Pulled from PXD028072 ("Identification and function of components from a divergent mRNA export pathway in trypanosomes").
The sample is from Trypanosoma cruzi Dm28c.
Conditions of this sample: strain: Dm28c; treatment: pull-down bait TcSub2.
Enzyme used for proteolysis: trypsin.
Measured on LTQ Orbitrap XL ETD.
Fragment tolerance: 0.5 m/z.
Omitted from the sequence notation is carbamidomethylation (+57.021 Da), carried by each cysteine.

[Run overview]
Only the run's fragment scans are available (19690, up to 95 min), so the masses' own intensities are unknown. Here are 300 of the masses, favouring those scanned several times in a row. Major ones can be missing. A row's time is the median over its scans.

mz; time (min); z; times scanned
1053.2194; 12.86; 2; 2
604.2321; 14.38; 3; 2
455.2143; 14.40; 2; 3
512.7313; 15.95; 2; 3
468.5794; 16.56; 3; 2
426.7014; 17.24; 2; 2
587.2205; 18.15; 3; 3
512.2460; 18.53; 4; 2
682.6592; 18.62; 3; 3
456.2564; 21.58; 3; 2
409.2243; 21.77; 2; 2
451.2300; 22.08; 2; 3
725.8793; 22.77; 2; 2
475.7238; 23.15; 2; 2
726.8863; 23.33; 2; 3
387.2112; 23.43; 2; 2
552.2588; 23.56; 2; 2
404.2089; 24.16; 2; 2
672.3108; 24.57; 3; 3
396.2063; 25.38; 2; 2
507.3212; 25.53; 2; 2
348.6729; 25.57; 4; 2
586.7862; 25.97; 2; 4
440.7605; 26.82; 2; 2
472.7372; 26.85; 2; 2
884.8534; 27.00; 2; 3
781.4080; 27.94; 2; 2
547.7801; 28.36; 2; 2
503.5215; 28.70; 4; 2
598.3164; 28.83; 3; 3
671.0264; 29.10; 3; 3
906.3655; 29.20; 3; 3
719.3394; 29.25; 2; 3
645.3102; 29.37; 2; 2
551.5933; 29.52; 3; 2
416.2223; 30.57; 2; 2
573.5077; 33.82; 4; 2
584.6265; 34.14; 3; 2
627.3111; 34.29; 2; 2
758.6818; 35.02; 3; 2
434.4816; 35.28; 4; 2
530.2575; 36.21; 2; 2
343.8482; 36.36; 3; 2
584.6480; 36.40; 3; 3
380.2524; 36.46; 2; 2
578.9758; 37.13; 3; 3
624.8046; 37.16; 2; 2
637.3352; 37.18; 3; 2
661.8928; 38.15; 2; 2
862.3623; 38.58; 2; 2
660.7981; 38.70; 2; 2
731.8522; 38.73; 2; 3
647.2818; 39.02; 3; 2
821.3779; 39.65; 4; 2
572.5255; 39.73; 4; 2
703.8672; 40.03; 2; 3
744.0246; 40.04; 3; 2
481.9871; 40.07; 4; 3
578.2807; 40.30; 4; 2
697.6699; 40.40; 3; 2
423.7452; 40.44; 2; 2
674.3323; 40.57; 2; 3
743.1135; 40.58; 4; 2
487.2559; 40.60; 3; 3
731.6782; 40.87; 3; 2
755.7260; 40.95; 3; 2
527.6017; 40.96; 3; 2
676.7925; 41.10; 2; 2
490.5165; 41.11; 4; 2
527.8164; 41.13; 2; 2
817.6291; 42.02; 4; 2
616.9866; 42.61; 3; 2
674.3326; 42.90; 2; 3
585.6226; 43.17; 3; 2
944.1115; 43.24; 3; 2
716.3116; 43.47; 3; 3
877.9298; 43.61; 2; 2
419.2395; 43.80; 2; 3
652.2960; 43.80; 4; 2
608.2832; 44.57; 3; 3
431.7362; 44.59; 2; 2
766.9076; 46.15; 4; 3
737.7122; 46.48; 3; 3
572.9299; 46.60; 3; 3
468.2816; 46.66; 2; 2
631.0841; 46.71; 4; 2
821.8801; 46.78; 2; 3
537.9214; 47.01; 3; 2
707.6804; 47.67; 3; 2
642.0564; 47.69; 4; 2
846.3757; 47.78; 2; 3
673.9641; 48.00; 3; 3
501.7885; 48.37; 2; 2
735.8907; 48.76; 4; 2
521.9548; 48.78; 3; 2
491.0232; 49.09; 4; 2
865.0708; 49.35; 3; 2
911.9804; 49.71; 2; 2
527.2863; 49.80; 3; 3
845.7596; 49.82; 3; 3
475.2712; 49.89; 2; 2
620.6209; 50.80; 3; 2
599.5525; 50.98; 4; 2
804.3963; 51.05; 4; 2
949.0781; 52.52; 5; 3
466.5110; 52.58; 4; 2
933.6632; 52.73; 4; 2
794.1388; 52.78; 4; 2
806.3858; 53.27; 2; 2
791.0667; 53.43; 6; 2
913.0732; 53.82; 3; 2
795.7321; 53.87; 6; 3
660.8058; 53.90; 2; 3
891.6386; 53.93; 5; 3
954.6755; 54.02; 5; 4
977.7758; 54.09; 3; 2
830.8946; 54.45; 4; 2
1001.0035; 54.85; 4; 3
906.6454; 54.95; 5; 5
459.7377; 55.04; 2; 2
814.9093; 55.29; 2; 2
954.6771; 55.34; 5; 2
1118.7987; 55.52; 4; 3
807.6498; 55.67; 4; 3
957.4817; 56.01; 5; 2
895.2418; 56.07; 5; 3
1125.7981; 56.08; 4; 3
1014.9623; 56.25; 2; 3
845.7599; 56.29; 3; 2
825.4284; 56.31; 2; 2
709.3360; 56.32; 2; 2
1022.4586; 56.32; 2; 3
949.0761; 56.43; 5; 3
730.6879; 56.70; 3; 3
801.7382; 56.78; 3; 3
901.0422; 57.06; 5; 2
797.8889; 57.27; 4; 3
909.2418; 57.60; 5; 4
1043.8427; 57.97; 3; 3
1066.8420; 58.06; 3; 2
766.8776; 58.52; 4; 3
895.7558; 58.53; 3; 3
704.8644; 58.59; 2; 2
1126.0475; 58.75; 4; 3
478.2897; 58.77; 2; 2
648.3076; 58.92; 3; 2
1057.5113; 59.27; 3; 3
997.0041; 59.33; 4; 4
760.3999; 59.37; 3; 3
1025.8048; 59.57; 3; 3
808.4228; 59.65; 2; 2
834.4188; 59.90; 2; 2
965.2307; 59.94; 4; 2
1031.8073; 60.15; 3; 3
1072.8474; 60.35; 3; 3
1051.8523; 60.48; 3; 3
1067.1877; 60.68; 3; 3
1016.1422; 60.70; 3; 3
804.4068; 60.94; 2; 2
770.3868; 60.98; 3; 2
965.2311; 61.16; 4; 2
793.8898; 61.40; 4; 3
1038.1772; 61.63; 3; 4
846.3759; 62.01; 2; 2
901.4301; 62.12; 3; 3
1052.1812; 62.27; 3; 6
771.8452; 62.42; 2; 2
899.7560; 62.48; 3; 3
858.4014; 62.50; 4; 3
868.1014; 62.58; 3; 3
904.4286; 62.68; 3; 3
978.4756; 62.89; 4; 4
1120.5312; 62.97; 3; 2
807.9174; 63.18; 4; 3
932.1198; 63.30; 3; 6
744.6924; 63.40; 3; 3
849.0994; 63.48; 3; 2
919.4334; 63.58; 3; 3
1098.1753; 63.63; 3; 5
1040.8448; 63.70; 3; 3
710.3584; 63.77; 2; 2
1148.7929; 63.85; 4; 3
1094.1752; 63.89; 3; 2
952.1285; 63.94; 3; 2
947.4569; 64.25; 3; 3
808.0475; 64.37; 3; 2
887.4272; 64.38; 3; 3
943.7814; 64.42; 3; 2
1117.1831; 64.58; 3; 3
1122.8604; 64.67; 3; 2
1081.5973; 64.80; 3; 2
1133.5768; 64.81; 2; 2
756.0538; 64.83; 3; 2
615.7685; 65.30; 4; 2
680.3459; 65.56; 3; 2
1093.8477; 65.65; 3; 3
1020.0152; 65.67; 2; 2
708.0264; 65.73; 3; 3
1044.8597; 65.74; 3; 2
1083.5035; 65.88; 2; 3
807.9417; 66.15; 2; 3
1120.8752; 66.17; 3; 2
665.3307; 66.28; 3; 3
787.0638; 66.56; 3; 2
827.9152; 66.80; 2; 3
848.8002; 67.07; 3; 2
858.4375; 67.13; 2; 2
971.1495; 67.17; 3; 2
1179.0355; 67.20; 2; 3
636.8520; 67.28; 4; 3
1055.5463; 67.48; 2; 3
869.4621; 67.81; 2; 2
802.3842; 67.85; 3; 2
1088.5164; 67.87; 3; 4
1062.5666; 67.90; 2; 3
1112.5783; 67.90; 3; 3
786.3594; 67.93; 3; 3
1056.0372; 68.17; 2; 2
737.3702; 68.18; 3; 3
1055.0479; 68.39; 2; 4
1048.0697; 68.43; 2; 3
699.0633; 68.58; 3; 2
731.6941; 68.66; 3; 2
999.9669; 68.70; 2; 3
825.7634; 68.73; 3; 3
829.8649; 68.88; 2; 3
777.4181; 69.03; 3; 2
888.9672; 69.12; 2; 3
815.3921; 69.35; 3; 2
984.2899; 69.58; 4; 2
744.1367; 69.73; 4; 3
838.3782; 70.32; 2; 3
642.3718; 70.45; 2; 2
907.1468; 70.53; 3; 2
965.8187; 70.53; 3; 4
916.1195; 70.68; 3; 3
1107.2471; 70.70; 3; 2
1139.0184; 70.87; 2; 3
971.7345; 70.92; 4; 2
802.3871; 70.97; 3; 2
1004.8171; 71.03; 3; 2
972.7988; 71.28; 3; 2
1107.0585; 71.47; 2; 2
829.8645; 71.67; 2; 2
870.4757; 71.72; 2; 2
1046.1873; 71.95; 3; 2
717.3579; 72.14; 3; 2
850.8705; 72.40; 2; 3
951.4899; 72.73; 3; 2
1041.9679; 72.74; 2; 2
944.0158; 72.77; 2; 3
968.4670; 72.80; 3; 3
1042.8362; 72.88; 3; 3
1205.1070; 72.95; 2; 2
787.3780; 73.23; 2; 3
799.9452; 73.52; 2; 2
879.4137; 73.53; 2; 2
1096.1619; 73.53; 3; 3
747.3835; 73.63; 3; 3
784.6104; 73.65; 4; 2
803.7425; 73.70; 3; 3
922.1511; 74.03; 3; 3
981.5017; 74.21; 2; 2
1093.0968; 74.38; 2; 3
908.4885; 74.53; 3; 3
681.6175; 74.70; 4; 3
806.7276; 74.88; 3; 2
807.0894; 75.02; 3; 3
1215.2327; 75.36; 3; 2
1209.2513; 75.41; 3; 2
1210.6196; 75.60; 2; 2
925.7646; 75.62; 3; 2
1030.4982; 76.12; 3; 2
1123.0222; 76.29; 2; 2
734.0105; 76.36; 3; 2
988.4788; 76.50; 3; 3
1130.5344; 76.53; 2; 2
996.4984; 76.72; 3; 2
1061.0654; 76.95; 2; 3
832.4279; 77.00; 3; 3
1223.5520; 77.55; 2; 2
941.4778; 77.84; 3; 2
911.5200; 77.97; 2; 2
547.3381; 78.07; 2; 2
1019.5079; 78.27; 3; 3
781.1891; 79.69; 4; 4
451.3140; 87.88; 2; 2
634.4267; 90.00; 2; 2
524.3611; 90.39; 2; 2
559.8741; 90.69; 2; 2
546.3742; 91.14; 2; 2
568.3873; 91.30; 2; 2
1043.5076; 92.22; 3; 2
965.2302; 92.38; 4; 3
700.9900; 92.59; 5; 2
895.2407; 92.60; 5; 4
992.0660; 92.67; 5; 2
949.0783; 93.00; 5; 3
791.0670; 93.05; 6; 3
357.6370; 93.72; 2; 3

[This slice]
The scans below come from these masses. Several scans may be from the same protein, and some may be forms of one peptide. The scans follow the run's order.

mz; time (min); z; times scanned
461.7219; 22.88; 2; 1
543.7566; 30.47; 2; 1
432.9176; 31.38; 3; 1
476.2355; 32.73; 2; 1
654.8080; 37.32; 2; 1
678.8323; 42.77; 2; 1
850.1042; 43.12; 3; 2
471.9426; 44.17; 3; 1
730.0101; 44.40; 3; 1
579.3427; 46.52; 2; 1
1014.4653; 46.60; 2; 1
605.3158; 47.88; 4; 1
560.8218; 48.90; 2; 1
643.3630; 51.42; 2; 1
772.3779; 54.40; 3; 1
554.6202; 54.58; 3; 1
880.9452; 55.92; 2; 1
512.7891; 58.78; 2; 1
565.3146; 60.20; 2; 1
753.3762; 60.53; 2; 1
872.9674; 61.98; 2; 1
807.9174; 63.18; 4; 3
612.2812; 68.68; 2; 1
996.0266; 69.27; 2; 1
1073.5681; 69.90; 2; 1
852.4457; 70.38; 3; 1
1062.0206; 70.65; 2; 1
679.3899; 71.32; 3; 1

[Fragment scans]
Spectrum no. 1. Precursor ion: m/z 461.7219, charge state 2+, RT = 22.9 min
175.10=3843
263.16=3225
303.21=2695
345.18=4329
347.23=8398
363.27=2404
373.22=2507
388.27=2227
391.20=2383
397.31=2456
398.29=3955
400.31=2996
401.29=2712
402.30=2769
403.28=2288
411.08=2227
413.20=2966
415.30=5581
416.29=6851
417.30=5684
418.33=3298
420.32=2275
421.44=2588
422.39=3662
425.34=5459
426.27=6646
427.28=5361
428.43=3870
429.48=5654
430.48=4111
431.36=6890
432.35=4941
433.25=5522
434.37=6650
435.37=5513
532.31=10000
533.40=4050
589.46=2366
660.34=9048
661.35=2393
Candidates, best first: {"FDGATQQR": 0.99}
Matched peaks: {"532.31": "y_4", "660.34": "y_6", "431.36": "y_3", "533.40": "y_4 iso1", "175.10": "y_1", "263.16": "b_2", "413.20": "y_3-H2O", "303.21": "y_2", "373.22": "b_4-H2O", "661.35": "y_6 iso1", "391.20": "b_4", "388.27": "y_7 2+"}

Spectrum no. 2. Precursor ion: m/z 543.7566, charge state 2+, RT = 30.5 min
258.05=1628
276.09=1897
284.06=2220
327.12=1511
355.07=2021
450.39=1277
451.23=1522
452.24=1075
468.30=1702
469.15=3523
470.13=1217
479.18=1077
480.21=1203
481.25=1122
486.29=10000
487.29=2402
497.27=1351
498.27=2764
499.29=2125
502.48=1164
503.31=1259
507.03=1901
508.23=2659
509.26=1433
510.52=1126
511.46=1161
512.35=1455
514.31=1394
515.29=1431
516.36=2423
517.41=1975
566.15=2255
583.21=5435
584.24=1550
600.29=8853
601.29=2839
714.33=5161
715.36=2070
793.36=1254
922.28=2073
Candidates, best first: {"EGDANNPLEK": 0.99}
Matched peaks: {"486.29": "y_4", "600.29": "y_5", "583.21": "b_6-H2O", "714.33": "y_6", "469.15": "b_5-H2O", "487.29": "y_4 iso1", "284.06": "b_3-H2O", "922.28": "b_9-H2O", "715.36": "y_6 iso1", "355.07": "b_4-H2O", "276.09": "y_2", "468.30": "y_4-H2O", "584.24": "b_6-H2O iso1", "793.36": "b_8-H2O", "479.18": "y_9 2+"}

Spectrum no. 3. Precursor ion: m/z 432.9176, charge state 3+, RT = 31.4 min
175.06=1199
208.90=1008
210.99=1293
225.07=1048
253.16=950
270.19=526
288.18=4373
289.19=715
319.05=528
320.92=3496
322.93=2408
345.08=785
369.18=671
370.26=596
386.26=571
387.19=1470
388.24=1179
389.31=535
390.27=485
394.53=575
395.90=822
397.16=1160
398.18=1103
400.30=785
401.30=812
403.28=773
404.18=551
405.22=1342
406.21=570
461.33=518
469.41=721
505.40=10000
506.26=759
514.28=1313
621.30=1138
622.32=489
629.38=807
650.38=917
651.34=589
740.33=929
Candidates, best first: no confident match

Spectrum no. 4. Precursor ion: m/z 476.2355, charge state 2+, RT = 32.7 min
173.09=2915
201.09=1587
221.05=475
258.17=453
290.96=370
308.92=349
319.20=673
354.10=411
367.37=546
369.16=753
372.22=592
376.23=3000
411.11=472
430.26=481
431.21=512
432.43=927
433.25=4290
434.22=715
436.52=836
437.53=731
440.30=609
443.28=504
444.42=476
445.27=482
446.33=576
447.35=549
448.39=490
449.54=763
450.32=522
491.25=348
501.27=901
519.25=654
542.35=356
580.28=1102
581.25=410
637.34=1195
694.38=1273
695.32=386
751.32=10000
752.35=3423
Candidates, best first: unknown

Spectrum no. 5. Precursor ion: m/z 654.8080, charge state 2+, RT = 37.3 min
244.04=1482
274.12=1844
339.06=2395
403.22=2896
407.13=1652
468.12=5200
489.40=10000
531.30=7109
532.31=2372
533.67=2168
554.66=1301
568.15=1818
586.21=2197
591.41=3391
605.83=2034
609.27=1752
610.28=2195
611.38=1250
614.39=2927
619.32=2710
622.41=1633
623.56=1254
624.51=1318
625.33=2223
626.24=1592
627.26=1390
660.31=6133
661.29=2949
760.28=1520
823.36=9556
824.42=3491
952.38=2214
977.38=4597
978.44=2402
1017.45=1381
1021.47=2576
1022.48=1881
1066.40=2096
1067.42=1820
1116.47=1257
Candidates, best first: {"ELNEYEQEVR": 0.99}
Matched peaks: {"823.36": "y_6", "531.30": "y_4", "660.31": "y_5", "468.12": "b_4-H2O", "824.42": "y_6 iso1", "661.29": "y_5 iso1", "403.22": "y_3", "339.06": "b_3-H2O", "532.31": "y_4 iso1", "952.38": "y_7", "533.67": "y_8 2+", "1066.40": "y_8", "274.12": "y_2", "760.28": "b_6-H2O", "1017.45": "b_8-H2O", "1116.47": "b_9-H2O"}

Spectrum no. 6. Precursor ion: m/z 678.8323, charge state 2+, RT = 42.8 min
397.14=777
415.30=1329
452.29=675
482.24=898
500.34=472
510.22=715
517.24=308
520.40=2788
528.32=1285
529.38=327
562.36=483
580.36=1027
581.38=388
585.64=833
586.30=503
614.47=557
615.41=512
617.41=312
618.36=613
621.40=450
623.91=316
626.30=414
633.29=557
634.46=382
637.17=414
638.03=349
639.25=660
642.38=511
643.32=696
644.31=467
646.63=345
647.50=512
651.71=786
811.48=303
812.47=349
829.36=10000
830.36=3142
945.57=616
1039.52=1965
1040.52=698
Candidates, best first: {"EGMPIPNTGGVER": 0.99}
Matched peaks: {"829.36": "y_8", "830.36": "y_8 iso1", "520.40": "y_10 2+", "1039.52": "y_10", "415.30": "b_4 or y_8 2+", "528.32": "b_5", "585.64": "y_11 2+", "397.14": "b_4-H2O", "510.22": "b_5-H2O", "1040.52": "y_10 iso1", "618.36": "y_6", "614.47": "y_12 2+", "529.38": "b_5 iso1", "517.24": "y_5", "811.48": "y_8-H2O"}

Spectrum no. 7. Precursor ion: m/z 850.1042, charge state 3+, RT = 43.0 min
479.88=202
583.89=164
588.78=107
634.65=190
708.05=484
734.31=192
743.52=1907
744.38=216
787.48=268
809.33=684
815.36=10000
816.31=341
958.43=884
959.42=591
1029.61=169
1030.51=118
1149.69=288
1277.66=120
Candidates, best first: not identified

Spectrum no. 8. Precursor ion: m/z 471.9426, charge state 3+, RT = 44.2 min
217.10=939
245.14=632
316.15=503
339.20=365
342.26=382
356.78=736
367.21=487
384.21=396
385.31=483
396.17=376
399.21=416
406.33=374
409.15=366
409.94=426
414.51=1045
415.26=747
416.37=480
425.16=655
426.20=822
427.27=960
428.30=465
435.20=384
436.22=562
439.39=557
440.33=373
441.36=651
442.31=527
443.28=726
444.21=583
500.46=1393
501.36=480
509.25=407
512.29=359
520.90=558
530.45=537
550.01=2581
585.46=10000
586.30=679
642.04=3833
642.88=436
Candidates, best first: {"MLAPVAAAALTEKK": 0.90}
Matched peaks: {"585.46": "y_12 2+", "642.04": "y_13 2+", "550.01": "y_11 2+", "217.10": "a_2", "245.14": "b_2", "316.15": "b_3", "512.29": "b_5"}

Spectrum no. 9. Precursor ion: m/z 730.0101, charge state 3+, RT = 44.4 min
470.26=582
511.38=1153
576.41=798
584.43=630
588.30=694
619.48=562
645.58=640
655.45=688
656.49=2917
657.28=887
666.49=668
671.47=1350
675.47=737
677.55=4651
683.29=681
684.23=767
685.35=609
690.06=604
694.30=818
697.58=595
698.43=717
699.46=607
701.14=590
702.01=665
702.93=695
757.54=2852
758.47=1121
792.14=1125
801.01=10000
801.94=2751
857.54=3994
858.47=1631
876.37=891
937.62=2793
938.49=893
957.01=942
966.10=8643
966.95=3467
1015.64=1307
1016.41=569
Candidates, best first: {"SAVGCLSSDCPFSHTAPPAVK": 0.99}
Matched peaks: {"801.01": "y_15 2+", "966.10": "y_18 2+", "677.55": "y_19 3+", "857.54": "y_16 2+", "656.49": "y_12 2+", "757.54": "y_14 2+", "937.62": "y_17 2+", "1015.64": "y_19 2+", "511.38": "y_5", "957.01": "y_18-H2O 2+", "576.41": "y_11 2+", "675.47": "b_7", "588.30": "b_6", "683.29": "y_7"}

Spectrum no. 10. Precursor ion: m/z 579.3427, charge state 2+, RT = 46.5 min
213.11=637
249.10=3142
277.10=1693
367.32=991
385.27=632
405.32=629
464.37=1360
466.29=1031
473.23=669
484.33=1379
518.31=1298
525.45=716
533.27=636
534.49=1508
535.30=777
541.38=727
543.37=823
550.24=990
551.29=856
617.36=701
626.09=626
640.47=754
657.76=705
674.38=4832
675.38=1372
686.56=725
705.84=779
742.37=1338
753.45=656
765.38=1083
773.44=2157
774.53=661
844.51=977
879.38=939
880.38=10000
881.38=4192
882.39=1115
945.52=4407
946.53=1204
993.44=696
Candidates, best first: {"LVTAVGVIEEK": 0.99}
Matched peaks: {"674.38": "y_6", "945.52": "y_9", "773.44": "y_7", "484.33": "b_5", "675.38": "y_6 iso1", "464.37": "y_9-H2O 2+", "518.31": "y_4", "946.53": "y_9 iso1", "466.29": "b_5-H2O", "367.32": "b_4-H2O", "844.51": "y_8", "640.47": "b_7", "541.38": "b_6", "617.36": "y_5", "993.44": "b_10-H2O", "473.23": "y_9 2+", "774.53": "y_7 iso1", "753.45": "b_8", "213.11": "b_2", "385.27": "b_4", "405.32": "y_3"}

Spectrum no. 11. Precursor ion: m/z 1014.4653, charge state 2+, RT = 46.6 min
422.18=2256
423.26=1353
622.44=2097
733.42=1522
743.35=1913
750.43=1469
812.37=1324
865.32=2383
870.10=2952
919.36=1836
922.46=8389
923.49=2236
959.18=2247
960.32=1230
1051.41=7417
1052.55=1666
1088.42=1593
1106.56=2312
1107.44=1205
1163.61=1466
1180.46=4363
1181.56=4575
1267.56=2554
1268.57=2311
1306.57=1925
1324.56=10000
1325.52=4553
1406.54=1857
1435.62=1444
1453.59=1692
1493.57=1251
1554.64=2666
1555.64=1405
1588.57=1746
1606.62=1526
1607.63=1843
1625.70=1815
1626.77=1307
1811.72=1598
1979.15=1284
Candidates, best first: {"TAVMATEGSEEGDQSLGFAK": 0.99}
Matched peaks: {"1324.56": "y_13", "922.46": "y_9", "1051.41": "y_10", "1325.52": "y_13 iso1", "1180.46": "y_11", "870.10": "y_17-H2O 2+", "1554.64": "y_15", "1267.56": "y_12", "865.32": "y_8", "1106.56": "b_11", "1268.57": "y_12 iso1", "422.18": "y_4", "923.49": "y_9 iso1", "622.44": "y_6", "1306.57": "y_13-H2O", "743.35": "b_8-H2O", "1406.54": "b_14", "1607.63": "y_16-H2O", "919.36": "y_18-H2O 2+", "1625.70": "y_16", "1588.57": "b_16-H2O", "1453.59": "y_14", "1052.55": "y_10 iso1", "1088.42": "b_11-H2O", "1606.62": "b_16", "733.42": "a_8 or y_7-NH3", "750.43": "y_7", "1435.62": "y_14-H2O", "1555.64": "y_15 iso1", "1626.77": "y_16 iso1", "1493.57": "b_15", "1107.44": "b_11 iso1"}

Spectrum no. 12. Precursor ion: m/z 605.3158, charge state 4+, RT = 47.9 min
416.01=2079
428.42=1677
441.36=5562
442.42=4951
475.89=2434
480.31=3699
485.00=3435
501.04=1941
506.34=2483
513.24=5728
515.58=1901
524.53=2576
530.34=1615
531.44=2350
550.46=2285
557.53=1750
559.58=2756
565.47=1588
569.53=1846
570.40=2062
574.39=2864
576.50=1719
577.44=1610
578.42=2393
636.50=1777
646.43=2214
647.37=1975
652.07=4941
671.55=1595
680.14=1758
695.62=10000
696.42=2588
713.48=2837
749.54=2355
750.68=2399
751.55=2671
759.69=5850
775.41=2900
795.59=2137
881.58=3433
Candidates, best first: {"FHVVYPSAQSLQSNEISDLRK": 0.90}
Matched peaks: {"695.62": "y_12 2+", "759.69": "y_13 2+", "652.07": "y_11 2+", "713.48": "y_6-H2O", "531.44": "y_4 or y_9 2+", "646.43": "b_5", "416.01": "b_7 2+ or y_3"}

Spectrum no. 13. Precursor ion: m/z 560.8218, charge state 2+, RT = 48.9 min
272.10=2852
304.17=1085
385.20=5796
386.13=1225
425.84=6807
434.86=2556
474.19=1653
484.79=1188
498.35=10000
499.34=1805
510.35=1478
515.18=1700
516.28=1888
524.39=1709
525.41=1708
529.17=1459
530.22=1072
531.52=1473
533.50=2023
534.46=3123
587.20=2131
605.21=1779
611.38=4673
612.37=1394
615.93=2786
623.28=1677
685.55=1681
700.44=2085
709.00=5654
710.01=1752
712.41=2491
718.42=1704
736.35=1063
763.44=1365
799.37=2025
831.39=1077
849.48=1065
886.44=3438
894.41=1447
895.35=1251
Candidates, best first: {"FSSSTIILPR": 0.99}
Matched peaks: {"498.35": "y_4", "385.20": "y_3", "611.38": "y_5", "886.44": "y_8", "272.10": "y_2", "712.41": "y_6", "799.37": "y_7", "499.34": "y_4 iso1", "605.21": "b_6-H2O", "718.42": "b_7-H2O", "623.28": "b_6", "612.37": "y_5 iso1", "386.13": "y_3 iso1", "304.17": "b_3-H2O", "831.39": "b_8-H2O", "849.48": "b_8", "736.35": "b_7"}

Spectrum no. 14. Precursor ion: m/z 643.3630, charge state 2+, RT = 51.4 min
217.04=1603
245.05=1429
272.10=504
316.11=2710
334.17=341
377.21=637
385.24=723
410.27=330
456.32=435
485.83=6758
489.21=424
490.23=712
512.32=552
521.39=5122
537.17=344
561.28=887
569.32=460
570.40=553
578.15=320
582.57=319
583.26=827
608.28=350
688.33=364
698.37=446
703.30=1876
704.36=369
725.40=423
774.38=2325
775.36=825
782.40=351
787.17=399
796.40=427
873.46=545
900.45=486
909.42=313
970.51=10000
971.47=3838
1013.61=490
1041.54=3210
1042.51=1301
Compared with scan 8, the neutral mass is about 128.09 Da lighter. The peaks in common include that scan's b_2, b_3 and b_5. Shifted by that mass, divided by the ion's charge: scan 8's y_11 2+ to 485.83 (y_10 2+ here), y_12 2+ to 521.39 (y_11 2+ here).
Candidates, best first: {"MLAPVAAAALTEK": 0.99}
Matched peaks: {"970.51": "y_10", "485.83": "y_10 2+", "521.39": "y_11 2+", "971.47": "y_10 iso1", "1041.54": "y_11", "316.11": "b_3", "774.38": "y_8", "703.30": "y_7", "217.04": "a_2", "245.05": "b_2", "1042.51": "y_11 iso1", "561.28": "y_5", "583.26": "b_6", "775.36": "y_8 iso1", "385.24": "a_4", "490.23": "y_4", "377.21": "y_3", "512.32": "b_5", "873.46": "y_9", "796.40": "b_9", "725.40": "b_8", "704.36": "y_7 iso1", "909.42": "b_10"}

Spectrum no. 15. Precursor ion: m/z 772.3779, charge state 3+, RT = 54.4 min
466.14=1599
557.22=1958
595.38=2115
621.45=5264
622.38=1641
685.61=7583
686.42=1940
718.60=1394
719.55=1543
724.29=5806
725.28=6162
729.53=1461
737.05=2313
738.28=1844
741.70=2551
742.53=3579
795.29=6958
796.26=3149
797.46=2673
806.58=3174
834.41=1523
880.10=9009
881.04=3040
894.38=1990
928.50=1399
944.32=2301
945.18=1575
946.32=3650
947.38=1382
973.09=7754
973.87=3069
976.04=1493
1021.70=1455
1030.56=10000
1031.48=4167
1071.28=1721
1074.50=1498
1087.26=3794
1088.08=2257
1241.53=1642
Candidates, best first: {"AALDGEFEIKPYSVAEEYQR": 0.99}
Matched peaks: {"1030.56": "y_17 2+", "880.10": "y_14 2+", "973.09": "y_16 2+", "685.61": "y_11 2+", "795.29": "y_6", "725.28": "y_18 3+", "724.29": "y_5", "621.45": "y_10 2+", "1087.26": "y_18 2+", "946.32": "b_9", "806.58": "y_13 2+", "796.26": "y_6 iso1", "741.70": "y_12 2+", "944.32": "y_15 2+", "595.38": "y_4", "894.38": "y_7", "557.22": "b_6", "1071.28": "b_19 2+", "1241.53": "y_10", "466.14": "y_3", "1074.50": "b_10", "947.38": "b_9 iso1"}

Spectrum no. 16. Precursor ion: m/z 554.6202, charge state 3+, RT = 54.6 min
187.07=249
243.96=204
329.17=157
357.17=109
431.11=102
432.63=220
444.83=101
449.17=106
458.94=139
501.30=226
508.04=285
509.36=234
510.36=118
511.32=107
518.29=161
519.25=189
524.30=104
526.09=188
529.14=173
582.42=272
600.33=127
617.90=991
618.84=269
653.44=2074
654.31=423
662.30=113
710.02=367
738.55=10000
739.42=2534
Candidates, best first: {"SVGLAAMDMVNEIRR": 0.90}
Matched peaks: {"738.55": "y_13 2+", "653.44": "y_11 2+", "617.90": "y_10 2+", "710.02": "y_12 2+", "582.42": "y_9 2+", "187.07": "b_2", "243.96": "b_3"}

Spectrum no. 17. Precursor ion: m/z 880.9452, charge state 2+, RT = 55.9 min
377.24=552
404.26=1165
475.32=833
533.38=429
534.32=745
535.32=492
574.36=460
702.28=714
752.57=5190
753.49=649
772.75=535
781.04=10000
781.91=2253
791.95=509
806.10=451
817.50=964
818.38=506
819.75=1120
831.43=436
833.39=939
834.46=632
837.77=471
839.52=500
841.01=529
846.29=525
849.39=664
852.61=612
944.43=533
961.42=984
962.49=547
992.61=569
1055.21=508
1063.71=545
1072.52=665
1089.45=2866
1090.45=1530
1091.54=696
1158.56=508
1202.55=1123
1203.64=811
Candidates, best first: {"SIGPGFIQQMQVACPK": 0.99}
Matched peaks: {"781.04": "y_14 2+", "752.57": "y_13 2+", "1089.45": "y_9", "1090.45": "y_9 iso1", "404.26": "y_3", "1202.55": "y_10", "961.42": "y_8", "833.39": "y_7", "475.32": "y_4", "1203.64": "y_10 iso1", "702.28": "y_6", "1072.52": "y_9-NH3", "834.46": "y_7 iso1", "962.49": "y_8 iso1", "944.43": "y_8-NH3", "574.36": "y_5"}

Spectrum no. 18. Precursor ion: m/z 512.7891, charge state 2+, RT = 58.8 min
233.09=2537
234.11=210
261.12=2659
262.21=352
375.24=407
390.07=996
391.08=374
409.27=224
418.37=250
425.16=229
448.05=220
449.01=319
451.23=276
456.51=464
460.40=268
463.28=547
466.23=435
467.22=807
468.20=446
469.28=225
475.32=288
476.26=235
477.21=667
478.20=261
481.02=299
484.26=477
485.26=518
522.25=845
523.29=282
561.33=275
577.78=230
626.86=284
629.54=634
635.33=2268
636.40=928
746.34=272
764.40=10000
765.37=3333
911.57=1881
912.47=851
Candidates, best first: {"IFEIFVEK": 0.99}
Matched peaks: {"764.40": "y_6", "765.37": "y_6 iso1", "261.12": "b_2", "233.09": "a_2", "635.33": "y_5", "911.57": "y_7", "390.07": "b_3", "636.40": "y_5 iso1", "912.47": "y_7 iso1", "522.25": "y_4", "485.26": "b_4-H2O", "375.24": "y_3", "391.08": "b_3 iso1", "523.29": "y_4 iso1", "746.34": "y_6-H2O"}

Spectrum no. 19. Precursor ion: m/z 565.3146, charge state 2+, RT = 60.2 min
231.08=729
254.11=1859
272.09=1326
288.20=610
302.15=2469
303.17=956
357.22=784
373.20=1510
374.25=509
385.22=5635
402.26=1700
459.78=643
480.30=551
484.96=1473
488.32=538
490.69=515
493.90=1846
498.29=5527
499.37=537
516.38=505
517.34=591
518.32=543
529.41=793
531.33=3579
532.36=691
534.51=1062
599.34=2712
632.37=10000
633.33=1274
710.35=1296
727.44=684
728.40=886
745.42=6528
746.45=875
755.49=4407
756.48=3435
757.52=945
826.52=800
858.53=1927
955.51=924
Candidates, best first: {"[Acetyl]-TQIITENLR": 0.99}
Matched peaks: {"632.37": "y_5", "745.42": "y_6", "385.22": "b_3", "498.29": "b_4", "531.33": "y_4", "599.34": "b_5", "858.53": "y_7", "254.11": "b_2-H2O", "493.90": "y_8 2+", "402.26": "y_3", "373.20": "y_6 2+", "484.96": "y_8-H2O 2+", "272.09": "b_2", "710.35": "b_6-H2O", "633.33": "y_5 iso1", "955.51": "b_8", "728.40": "b_6", "746.45": "y_6 iso1", "357.22": "a_3", "532.36": "y_4 iso1", "727.44": "y_6-H2O", "288.20": "y_2", "480.30": "b_4-H2O", "499.37": "b_4 iso1"}

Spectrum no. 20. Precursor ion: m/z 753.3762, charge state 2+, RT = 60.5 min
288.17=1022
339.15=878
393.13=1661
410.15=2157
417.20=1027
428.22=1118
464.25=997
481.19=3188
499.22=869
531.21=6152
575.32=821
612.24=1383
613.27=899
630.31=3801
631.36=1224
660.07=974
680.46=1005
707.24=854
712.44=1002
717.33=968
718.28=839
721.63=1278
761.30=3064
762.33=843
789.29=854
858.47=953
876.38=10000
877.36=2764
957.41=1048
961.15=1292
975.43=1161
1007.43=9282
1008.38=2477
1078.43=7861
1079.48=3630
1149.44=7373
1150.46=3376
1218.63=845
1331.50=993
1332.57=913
Candidates, best first: {"SVGLAAMDMVNEIR": 0.99}
Matched peaks: {"876.38": "y_7", "1007.43": "y_8", "1078.43": "y_9", "1149.44": "y_10", "531.21": "y_4", "630.31": "y_5 or b_7", "1079.48": "y_9 iso1", "1150.46": "y_10 iso1", "481.19": "b_6-H2O", "761.30": "y_6", "877.36": "y_7 iso1", "1008.38": "y_8 iso1", "410.15": "b_5-H2O", "612.24": "b_7-H2O", "975.43": "b_10", "428.22": "b_5", "957.41": "b_10-H2O", "417.20": "y_3", "288.17": "y_2", "1331.50": "b_13", "717.33": "a_8", "858.47": "y_7-H2O or b_9-H2O", "1332.57": "b_13 iso1", "339.15": "b_4-H2O", "499.22": "b_6", "1218.63": "b_12", "762.33": "y_6 iso1", "575.32": "y_10 2+"}

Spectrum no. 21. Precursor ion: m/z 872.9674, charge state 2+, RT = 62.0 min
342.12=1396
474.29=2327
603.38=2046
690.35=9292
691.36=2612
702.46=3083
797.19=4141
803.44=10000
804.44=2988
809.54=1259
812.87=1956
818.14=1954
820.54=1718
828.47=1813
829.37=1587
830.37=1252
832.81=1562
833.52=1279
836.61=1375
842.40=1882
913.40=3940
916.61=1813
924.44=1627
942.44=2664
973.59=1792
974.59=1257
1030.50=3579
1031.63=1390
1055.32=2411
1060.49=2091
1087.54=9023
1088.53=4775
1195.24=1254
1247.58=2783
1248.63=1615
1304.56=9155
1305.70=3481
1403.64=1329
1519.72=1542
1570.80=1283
Candidates, best first: {"ILDVGCGGGILSESLVR": 0.99}
Matched peaks: {"803.44": "y_7", "690.35": "y_6", "1304.56": "y_13", "1087.54": "y_11", "1088.53": "y_11 iso1", "1030.50": "y_10", "1305.70": "y_13 iso1", "702.46": "y_14 2+", "804.44": "y_7 iso1", "1247.58": "y_12", "942.44": "b_10", "691.36": "y_6 iso1", "474.29": "y_4", "603.38": "y_5", "916.61": "y_8", "973.59": "y_9", "924.44": "b_10-H2O", "1248.63": "y_12 iso1", "829.37": "b_9", "342.12": "b_3", "1031.63": "y_10 iso1", "1403.64": "y_14", "1570.80": "b_16", "974.59": "y_9 iso1"}

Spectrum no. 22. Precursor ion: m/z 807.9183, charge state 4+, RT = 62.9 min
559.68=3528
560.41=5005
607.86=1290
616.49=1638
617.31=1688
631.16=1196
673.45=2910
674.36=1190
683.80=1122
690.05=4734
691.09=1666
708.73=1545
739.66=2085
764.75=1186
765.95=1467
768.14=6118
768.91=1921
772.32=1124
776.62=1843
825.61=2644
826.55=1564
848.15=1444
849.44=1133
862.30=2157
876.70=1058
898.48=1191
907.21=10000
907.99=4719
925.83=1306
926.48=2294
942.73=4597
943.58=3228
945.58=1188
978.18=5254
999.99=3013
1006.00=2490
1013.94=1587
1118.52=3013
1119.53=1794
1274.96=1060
Candidates, best first: {"ITTDSLLKDESAAAYDGVFLPGGLPGADHLGK": 0.90}
Matched peaks: {"907.21": "y_18 2+ or y_9", "768.14": "y_16 2+", "978.18": "y_20 2+", "690.05": "y_14 2+", "942.73": "y_19 2+", "559.68": "y_12 2+", "999.99": "b_19 2+", "1118.52": "y_12", "673.45": "b_13 2+", "825.61": "y_17 2+", "1119.53": "y_12 iso1", "616.49": "y_13 2+", "1013.94": "y_21 2+", "708.73": "b_14 2+", "848.15": "b_16 2+", "925.83": "b_18 2+", "631.16": "b_6", "876.70": "b_17 2+"}

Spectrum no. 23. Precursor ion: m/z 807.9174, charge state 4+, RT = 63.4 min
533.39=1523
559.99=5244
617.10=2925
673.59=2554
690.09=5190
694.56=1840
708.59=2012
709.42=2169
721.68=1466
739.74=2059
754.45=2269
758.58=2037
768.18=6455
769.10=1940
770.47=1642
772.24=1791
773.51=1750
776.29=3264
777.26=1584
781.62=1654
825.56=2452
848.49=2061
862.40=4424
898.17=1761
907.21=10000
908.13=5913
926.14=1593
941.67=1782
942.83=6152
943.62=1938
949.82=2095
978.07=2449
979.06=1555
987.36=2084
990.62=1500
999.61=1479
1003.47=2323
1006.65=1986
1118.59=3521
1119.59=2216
Same precursor as scan 22. Shared peaks include that scan's b_18 2+, y_12, y_12 2+, y_14 2+, y_16 2+, y_17 2+, y_19 2+ and y_20 2+.
Candidates, best first: {"ITTDSLLKDESAAAYDGVFLPGGLPGADHLGK": 0.90}
Matched peaks: {"907.21": "y_9 or y_18 2+", "768.18": "y_16 2+", "942.83": "y_19 2+", "559.99": "y_12 2+", "690.09": "y_14 2+", "1118.59": "y_12", "825.56": "y_17 2+", "978.07": "y_20 2+", "1119.59": "y_12 iso1", "987.36": "b_9", "926.14": "b_18 2+"}

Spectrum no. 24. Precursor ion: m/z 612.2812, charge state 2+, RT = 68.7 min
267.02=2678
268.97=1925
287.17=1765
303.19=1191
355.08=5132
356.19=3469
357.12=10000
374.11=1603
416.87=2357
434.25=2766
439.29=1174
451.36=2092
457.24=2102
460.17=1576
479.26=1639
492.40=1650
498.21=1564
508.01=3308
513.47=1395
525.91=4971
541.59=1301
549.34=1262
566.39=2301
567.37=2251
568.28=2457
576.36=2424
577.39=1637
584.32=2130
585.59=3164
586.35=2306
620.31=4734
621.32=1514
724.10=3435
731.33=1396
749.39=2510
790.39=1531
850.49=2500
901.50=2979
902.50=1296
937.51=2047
Candidates, best first: {"[Acetyl]-MLSTEWMQR": 0.99}
Matched peaks: {"525.91": "y_8 2+", "620.31": "y_4", "434.25": "y_3", "749.39": "y_5", "850.49": "y_6", "457.24": "b_4-H2O", "937.51": "y_7", "287.17": "b_2", "374.11": "b_3", "790.39": "b_6", "621.32": "y_4 iso1", "731.33": "y_5-H2O", "303.19": "y_2"}

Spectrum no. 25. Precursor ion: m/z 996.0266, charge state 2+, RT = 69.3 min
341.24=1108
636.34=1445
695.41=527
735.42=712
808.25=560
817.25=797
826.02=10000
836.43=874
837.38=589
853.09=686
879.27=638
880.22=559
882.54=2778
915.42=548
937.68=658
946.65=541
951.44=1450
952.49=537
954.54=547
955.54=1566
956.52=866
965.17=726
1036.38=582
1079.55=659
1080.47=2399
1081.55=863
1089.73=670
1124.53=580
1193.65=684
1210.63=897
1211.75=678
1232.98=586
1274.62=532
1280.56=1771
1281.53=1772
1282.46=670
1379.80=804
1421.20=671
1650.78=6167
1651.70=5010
Candidates, best first: {"NLIPSSVSLEDTVFNISR": 0.99}
Matched peaks: {"826.02": "y_15 2+", "1650.78": "y_15", "1651.70": "y_15 iso1", "882.54": "y_16 2+", "1080.47": "y_9", "1281.53": "y_11 iso1", "1280.56": "y_11", "951.44": "y_8", "636.34": "y_5", "341.24": "b_3", "836.43": "y_7", "1081.55": "y_9 iso1", "1379.80": "y_12", "735.42": "y_6", "1193.65": "y_10", "837.38": "y_7 iso1", "952.49": "y_8 iso1"}

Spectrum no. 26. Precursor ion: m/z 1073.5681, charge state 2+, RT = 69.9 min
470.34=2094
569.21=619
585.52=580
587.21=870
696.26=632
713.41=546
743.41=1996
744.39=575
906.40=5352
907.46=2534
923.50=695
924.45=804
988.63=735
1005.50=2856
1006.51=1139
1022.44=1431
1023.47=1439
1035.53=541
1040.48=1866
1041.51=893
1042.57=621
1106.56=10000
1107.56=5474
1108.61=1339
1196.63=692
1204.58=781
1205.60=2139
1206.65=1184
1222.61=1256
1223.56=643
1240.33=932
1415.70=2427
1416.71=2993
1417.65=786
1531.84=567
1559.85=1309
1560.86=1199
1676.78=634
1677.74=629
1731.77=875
Candidates, best first: {"SVDLSDNPLVTVYSADPIIK": 0.99}
Matched peaks: {"1106.56": "y_10", "1107.56": "y_10 iso1", "906.40": "y_8", "1005.50": "y_9", "907.46": "y_8 iso1", "1415.70": "y_13", "1205.60": "y_11", "470.34": "y_4", "743.41": "y_7", "1040.48": "b_10", "1023.47": "b_10-NH3", "1022.44": "b_10-H2O", "1222.61": "b_12-H2O", "1206.65": "y_11 iso1", "1006.51": "y_9 iso1", "1041.51": "b_10 iso1", "1731.77": "y_16", "924.45": "b_9-NH3", "1676.78": "b_16", "1677.74": "b_16 iso1", "744.39": "y_7 iso1", "713.41": "b_7-H2O"}

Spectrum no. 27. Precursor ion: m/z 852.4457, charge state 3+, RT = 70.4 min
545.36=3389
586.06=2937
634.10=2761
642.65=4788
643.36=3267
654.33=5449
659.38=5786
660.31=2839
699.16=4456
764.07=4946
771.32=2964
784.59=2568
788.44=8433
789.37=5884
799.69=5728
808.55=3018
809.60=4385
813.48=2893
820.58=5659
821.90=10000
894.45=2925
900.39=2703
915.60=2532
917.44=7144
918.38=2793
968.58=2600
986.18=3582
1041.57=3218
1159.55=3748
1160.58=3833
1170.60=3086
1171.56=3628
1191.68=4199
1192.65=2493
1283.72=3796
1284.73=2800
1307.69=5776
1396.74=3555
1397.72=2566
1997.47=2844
Candidates, best first: {"LLTEESLQQQLIELEENEQLR": 0.90}
Matched peaks: {"821.90": "y_13 2+", "788.44": "y_6", "917.44": "y_7", "659.38": "y_5", "642.65": "b_11 2+", "699.16": "b_12 2+", "1283.72": "b_11", "1159.55": "y_9", "1396.74": "b_12", "545.36": "y_4", "1170.60": "b_10", "771.32": "y_6-NH3", "586.06": "b_10 2+", "660.31": "y_5 iso1", "1284.73": "b_11 iso1", "918.38": "y_7 iso1", "900.39": "y_7-NH3", "1397.72": "b_12 iso1"}

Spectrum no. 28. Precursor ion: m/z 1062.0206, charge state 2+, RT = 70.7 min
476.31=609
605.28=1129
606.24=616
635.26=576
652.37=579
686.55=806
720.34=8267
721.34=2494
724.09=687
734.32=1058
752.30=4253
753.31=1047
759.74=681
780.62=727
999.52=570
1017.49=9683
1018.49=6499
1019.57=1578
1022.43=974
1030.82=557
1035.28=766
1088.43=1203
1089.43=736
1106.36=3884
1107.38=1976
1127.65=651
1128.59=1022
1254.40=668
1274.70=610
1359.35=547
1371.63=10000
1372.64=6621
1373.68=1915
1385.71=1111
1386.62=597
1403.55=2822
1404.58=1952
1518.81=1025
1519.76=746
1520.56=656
Candidates, best first: {"DVGGFEFPEQPSIPTEVFK": 0.90}
Matched peaks: {"1371.63": "y_12", "1017.49": "y_9", "720.34": "y_6", "1372.64": "y_12 iso1", "1018.49": "y_9 iso1", "752.30": "b_7", "1106.36": "b_10", "1403.55": "b_13", "721.34": "y_6 iso1", "1107.38": "b_10 iso1", "1404.58": "b_13 iso1", "1088.43": "b_10-H2O", "605.28": "b_6 or y_5-H2O", "1385.71": "b_13-H2O", "734.32": "b_7-H2O", "753.31": "b_7 iso1", "1518.81": "y_13", "1128.59": "y_10-NH3", "686.55": "y_12 2+", "1519.76": "y_13 iso1", "759.74": "y_13 2+", "1127.65": "y_10-H2O", "1274.70": "y_11", "476.31": "b_5", "999.52": "y_9-H2O"}

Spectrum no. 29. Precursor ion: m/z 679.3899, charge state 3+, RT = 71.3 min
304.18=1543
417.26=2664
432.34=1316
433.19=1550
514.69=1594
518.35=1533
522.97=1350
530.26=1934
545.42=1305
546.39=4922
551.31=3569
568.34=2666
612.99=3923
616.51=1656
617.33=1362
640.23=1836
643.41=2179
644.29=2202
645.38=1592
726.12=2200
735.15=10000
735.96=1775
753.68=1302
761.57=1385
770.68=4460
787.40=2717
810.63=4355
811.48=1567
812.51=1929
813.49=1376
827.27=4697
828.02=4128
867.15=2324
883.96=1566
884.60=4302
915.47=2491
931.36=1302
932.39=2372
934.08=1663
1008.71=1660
Candidates, best first: {"GLVLNAPFPVLQEQLIER": 0.99}
Matched peaks: {"735.15": "y_12 2+", "827.27": "y_14 2+", "770.68": "y_13 2+", "810.63": "b_15 2+", "612.99": "y_10 2+", "551.31": "b_6-NH3", "787.40": "y_6", "568.34": "b_6", "417.26": "y_3", "915.47": "y_7", "867.15": "b_16 2+", "530.26": "y_4", "812.51": "b_8", "1008.71": "b_10", "616.51": "b_12-H2O 2+", "883.96": "y_15 2+", "304.18": "y_2", "761.57": "y_13-H2O 2+"}

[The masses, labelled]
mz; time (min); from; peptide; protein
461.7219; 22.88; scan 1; FDGATQQR; C2 domain-containing protein (V5B4V3)
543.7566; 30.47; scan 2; EGDANNPLEK; H(+)-exporting diphosphatase (V5BFF6)
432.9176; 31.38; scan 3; unlabelled; -
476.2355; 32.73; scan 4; unlabelled; -
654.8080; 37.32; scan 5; ELNEYEQEVR; C2 domain-containing protein (V5B4V3)
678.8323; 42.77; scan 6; EGMPIPNTGGVER; Heat shock protein DNAJ (V5BFK5)
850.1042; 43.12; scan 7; unlabelled; -
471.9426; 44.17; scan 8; MLAPVAAAALTEKK; Zinc knuckle CX2CX3GHX4C domain-containing protein (A0A2V2VRH5)
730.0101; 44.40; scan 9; SAVGCLSSDCPFSHTAPPAVK; C3H1-type domain-containing protein (V5B944)
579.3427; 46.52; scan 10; LVTAVGVIEEK; Arginine kinase (O96507)
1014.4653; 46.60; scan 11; TAVMATEGSEEGDQSLGFAK; H(+)-exporting diphosphatase (V5BFF6)
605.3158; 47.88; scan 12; FHVVYPSAQSLQSNEISDLRK; Heat shock protein DNAJ (V5BFK5)
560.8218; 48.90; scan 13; FSSSTIILPR; C3H1-type domain-containing protein (V5B944)
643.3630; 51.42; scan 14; MLAPVAAAALTEK; Zinc knuckle CX2CX3GHX4C domain-containing protein (A0A2V2VRH5)
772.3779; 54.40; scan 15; AALDGEFEIKPYSVAEEYQR; C3H1-type domain-containing protein (V5B944)
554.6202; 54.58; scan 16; SVGLAAMDMVNEIRR; H(+)-exporting diphosphatase (V5BFF6)
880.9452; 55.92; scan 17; SIGPGFIQQMQVACPK; Heat shock protein DNAJ (V5BFK5)
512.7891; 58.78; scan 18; IFEIFVEK; Heat shock protein DNAJ (V5BFK5)
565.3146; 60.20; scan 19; [Acetyl]-TQIITENLR; C3H1-type domain-containing protein (V5B944)
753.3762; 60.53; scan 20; SVGLAAMDMVNEIR; H(+)-exporting diphosphatase (V5BFF6)
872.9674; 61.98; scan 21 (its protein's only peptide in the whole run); ILDVGCGGGILSESLVR; Ubiquinone biosynthesis O-methyltransferase, mitochondrial (V5BT82) (rests on one peptide)
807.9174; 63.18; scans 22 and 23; ITTDSLLKDESAAAYDGVFLPGGLPGADHLGK; DJ-1/PfpI domain-containing protein (V5DQT9)
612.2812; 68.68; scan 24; [Acetyl]-MLSTEWMQR; C2 domain-containing protein (V5B4V3)
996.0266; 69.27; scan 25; NLIPSSVSLEDTVFNISR; Homoserine kinase (V5BMT3)
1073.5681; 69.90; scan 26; SVDLSDNPLVTVYSADPIIK; Calpain-like cysteine peptidase (V5BK17)
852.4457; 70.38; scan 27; LLTEESLQQQLIELEENEQLR; C3H1-type domain-containing protein (V5B944)
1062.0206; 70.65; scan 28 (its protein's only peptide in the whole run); DVGGFEFPEQPSIPTEVFK; Fatty acyl-CoA reductase (V5AVK6) (rests on one peptide)
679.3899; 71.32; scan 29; GLVLNAPFPVLQEQLIER; Calpain-like cysteine peptidase (V5BK17)

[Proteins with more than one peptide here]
- Scans 1, 5 and 24: 3 peptides of C2 domain-containing protein (TCDM_11424, V5B4V3). These scans cover residues 1-9, 36-45 and 197-204 of its 934 residues.
- Scans 2, 11, 16 and 20: 4 peptides of H(+)-exporting diphosphatase (TCDM_04844, V5BFF6). These scans cover residues 48-57, 213-232 and 645-659 of its 814 residues.
- Scans 6, 12, 17 and 18: 4 peptides of Heat shock protein DNAJ (TCDM_08977, V5BFK5). These scans cover residues 163-178, 206-213, 304-316 and 323-343 of its 399 residues.
- Scans 8 and 14: 2 peptides of Zinc knuckle CX2CX3GHX4C domain-containing protein (C4B63_10g458, A0A2V2VRH5). These scans cover residues 372-385 of its 438 residues.
- Scans 9, 13, 15, 19 and 27: 5 peptides of C3H1-type domain-containing protein (TCDM_11529, V5B944). These scans cover residues 2-10, 76-95, 102-132 and 183-203 of its 315 residues.
- Scans 26 and 29: 2 peptides of Calpain-like cysteine peptidase (TCDM_06949, V5BK17). These scans cover residues 110-129 and 196-213 of its 517 residues.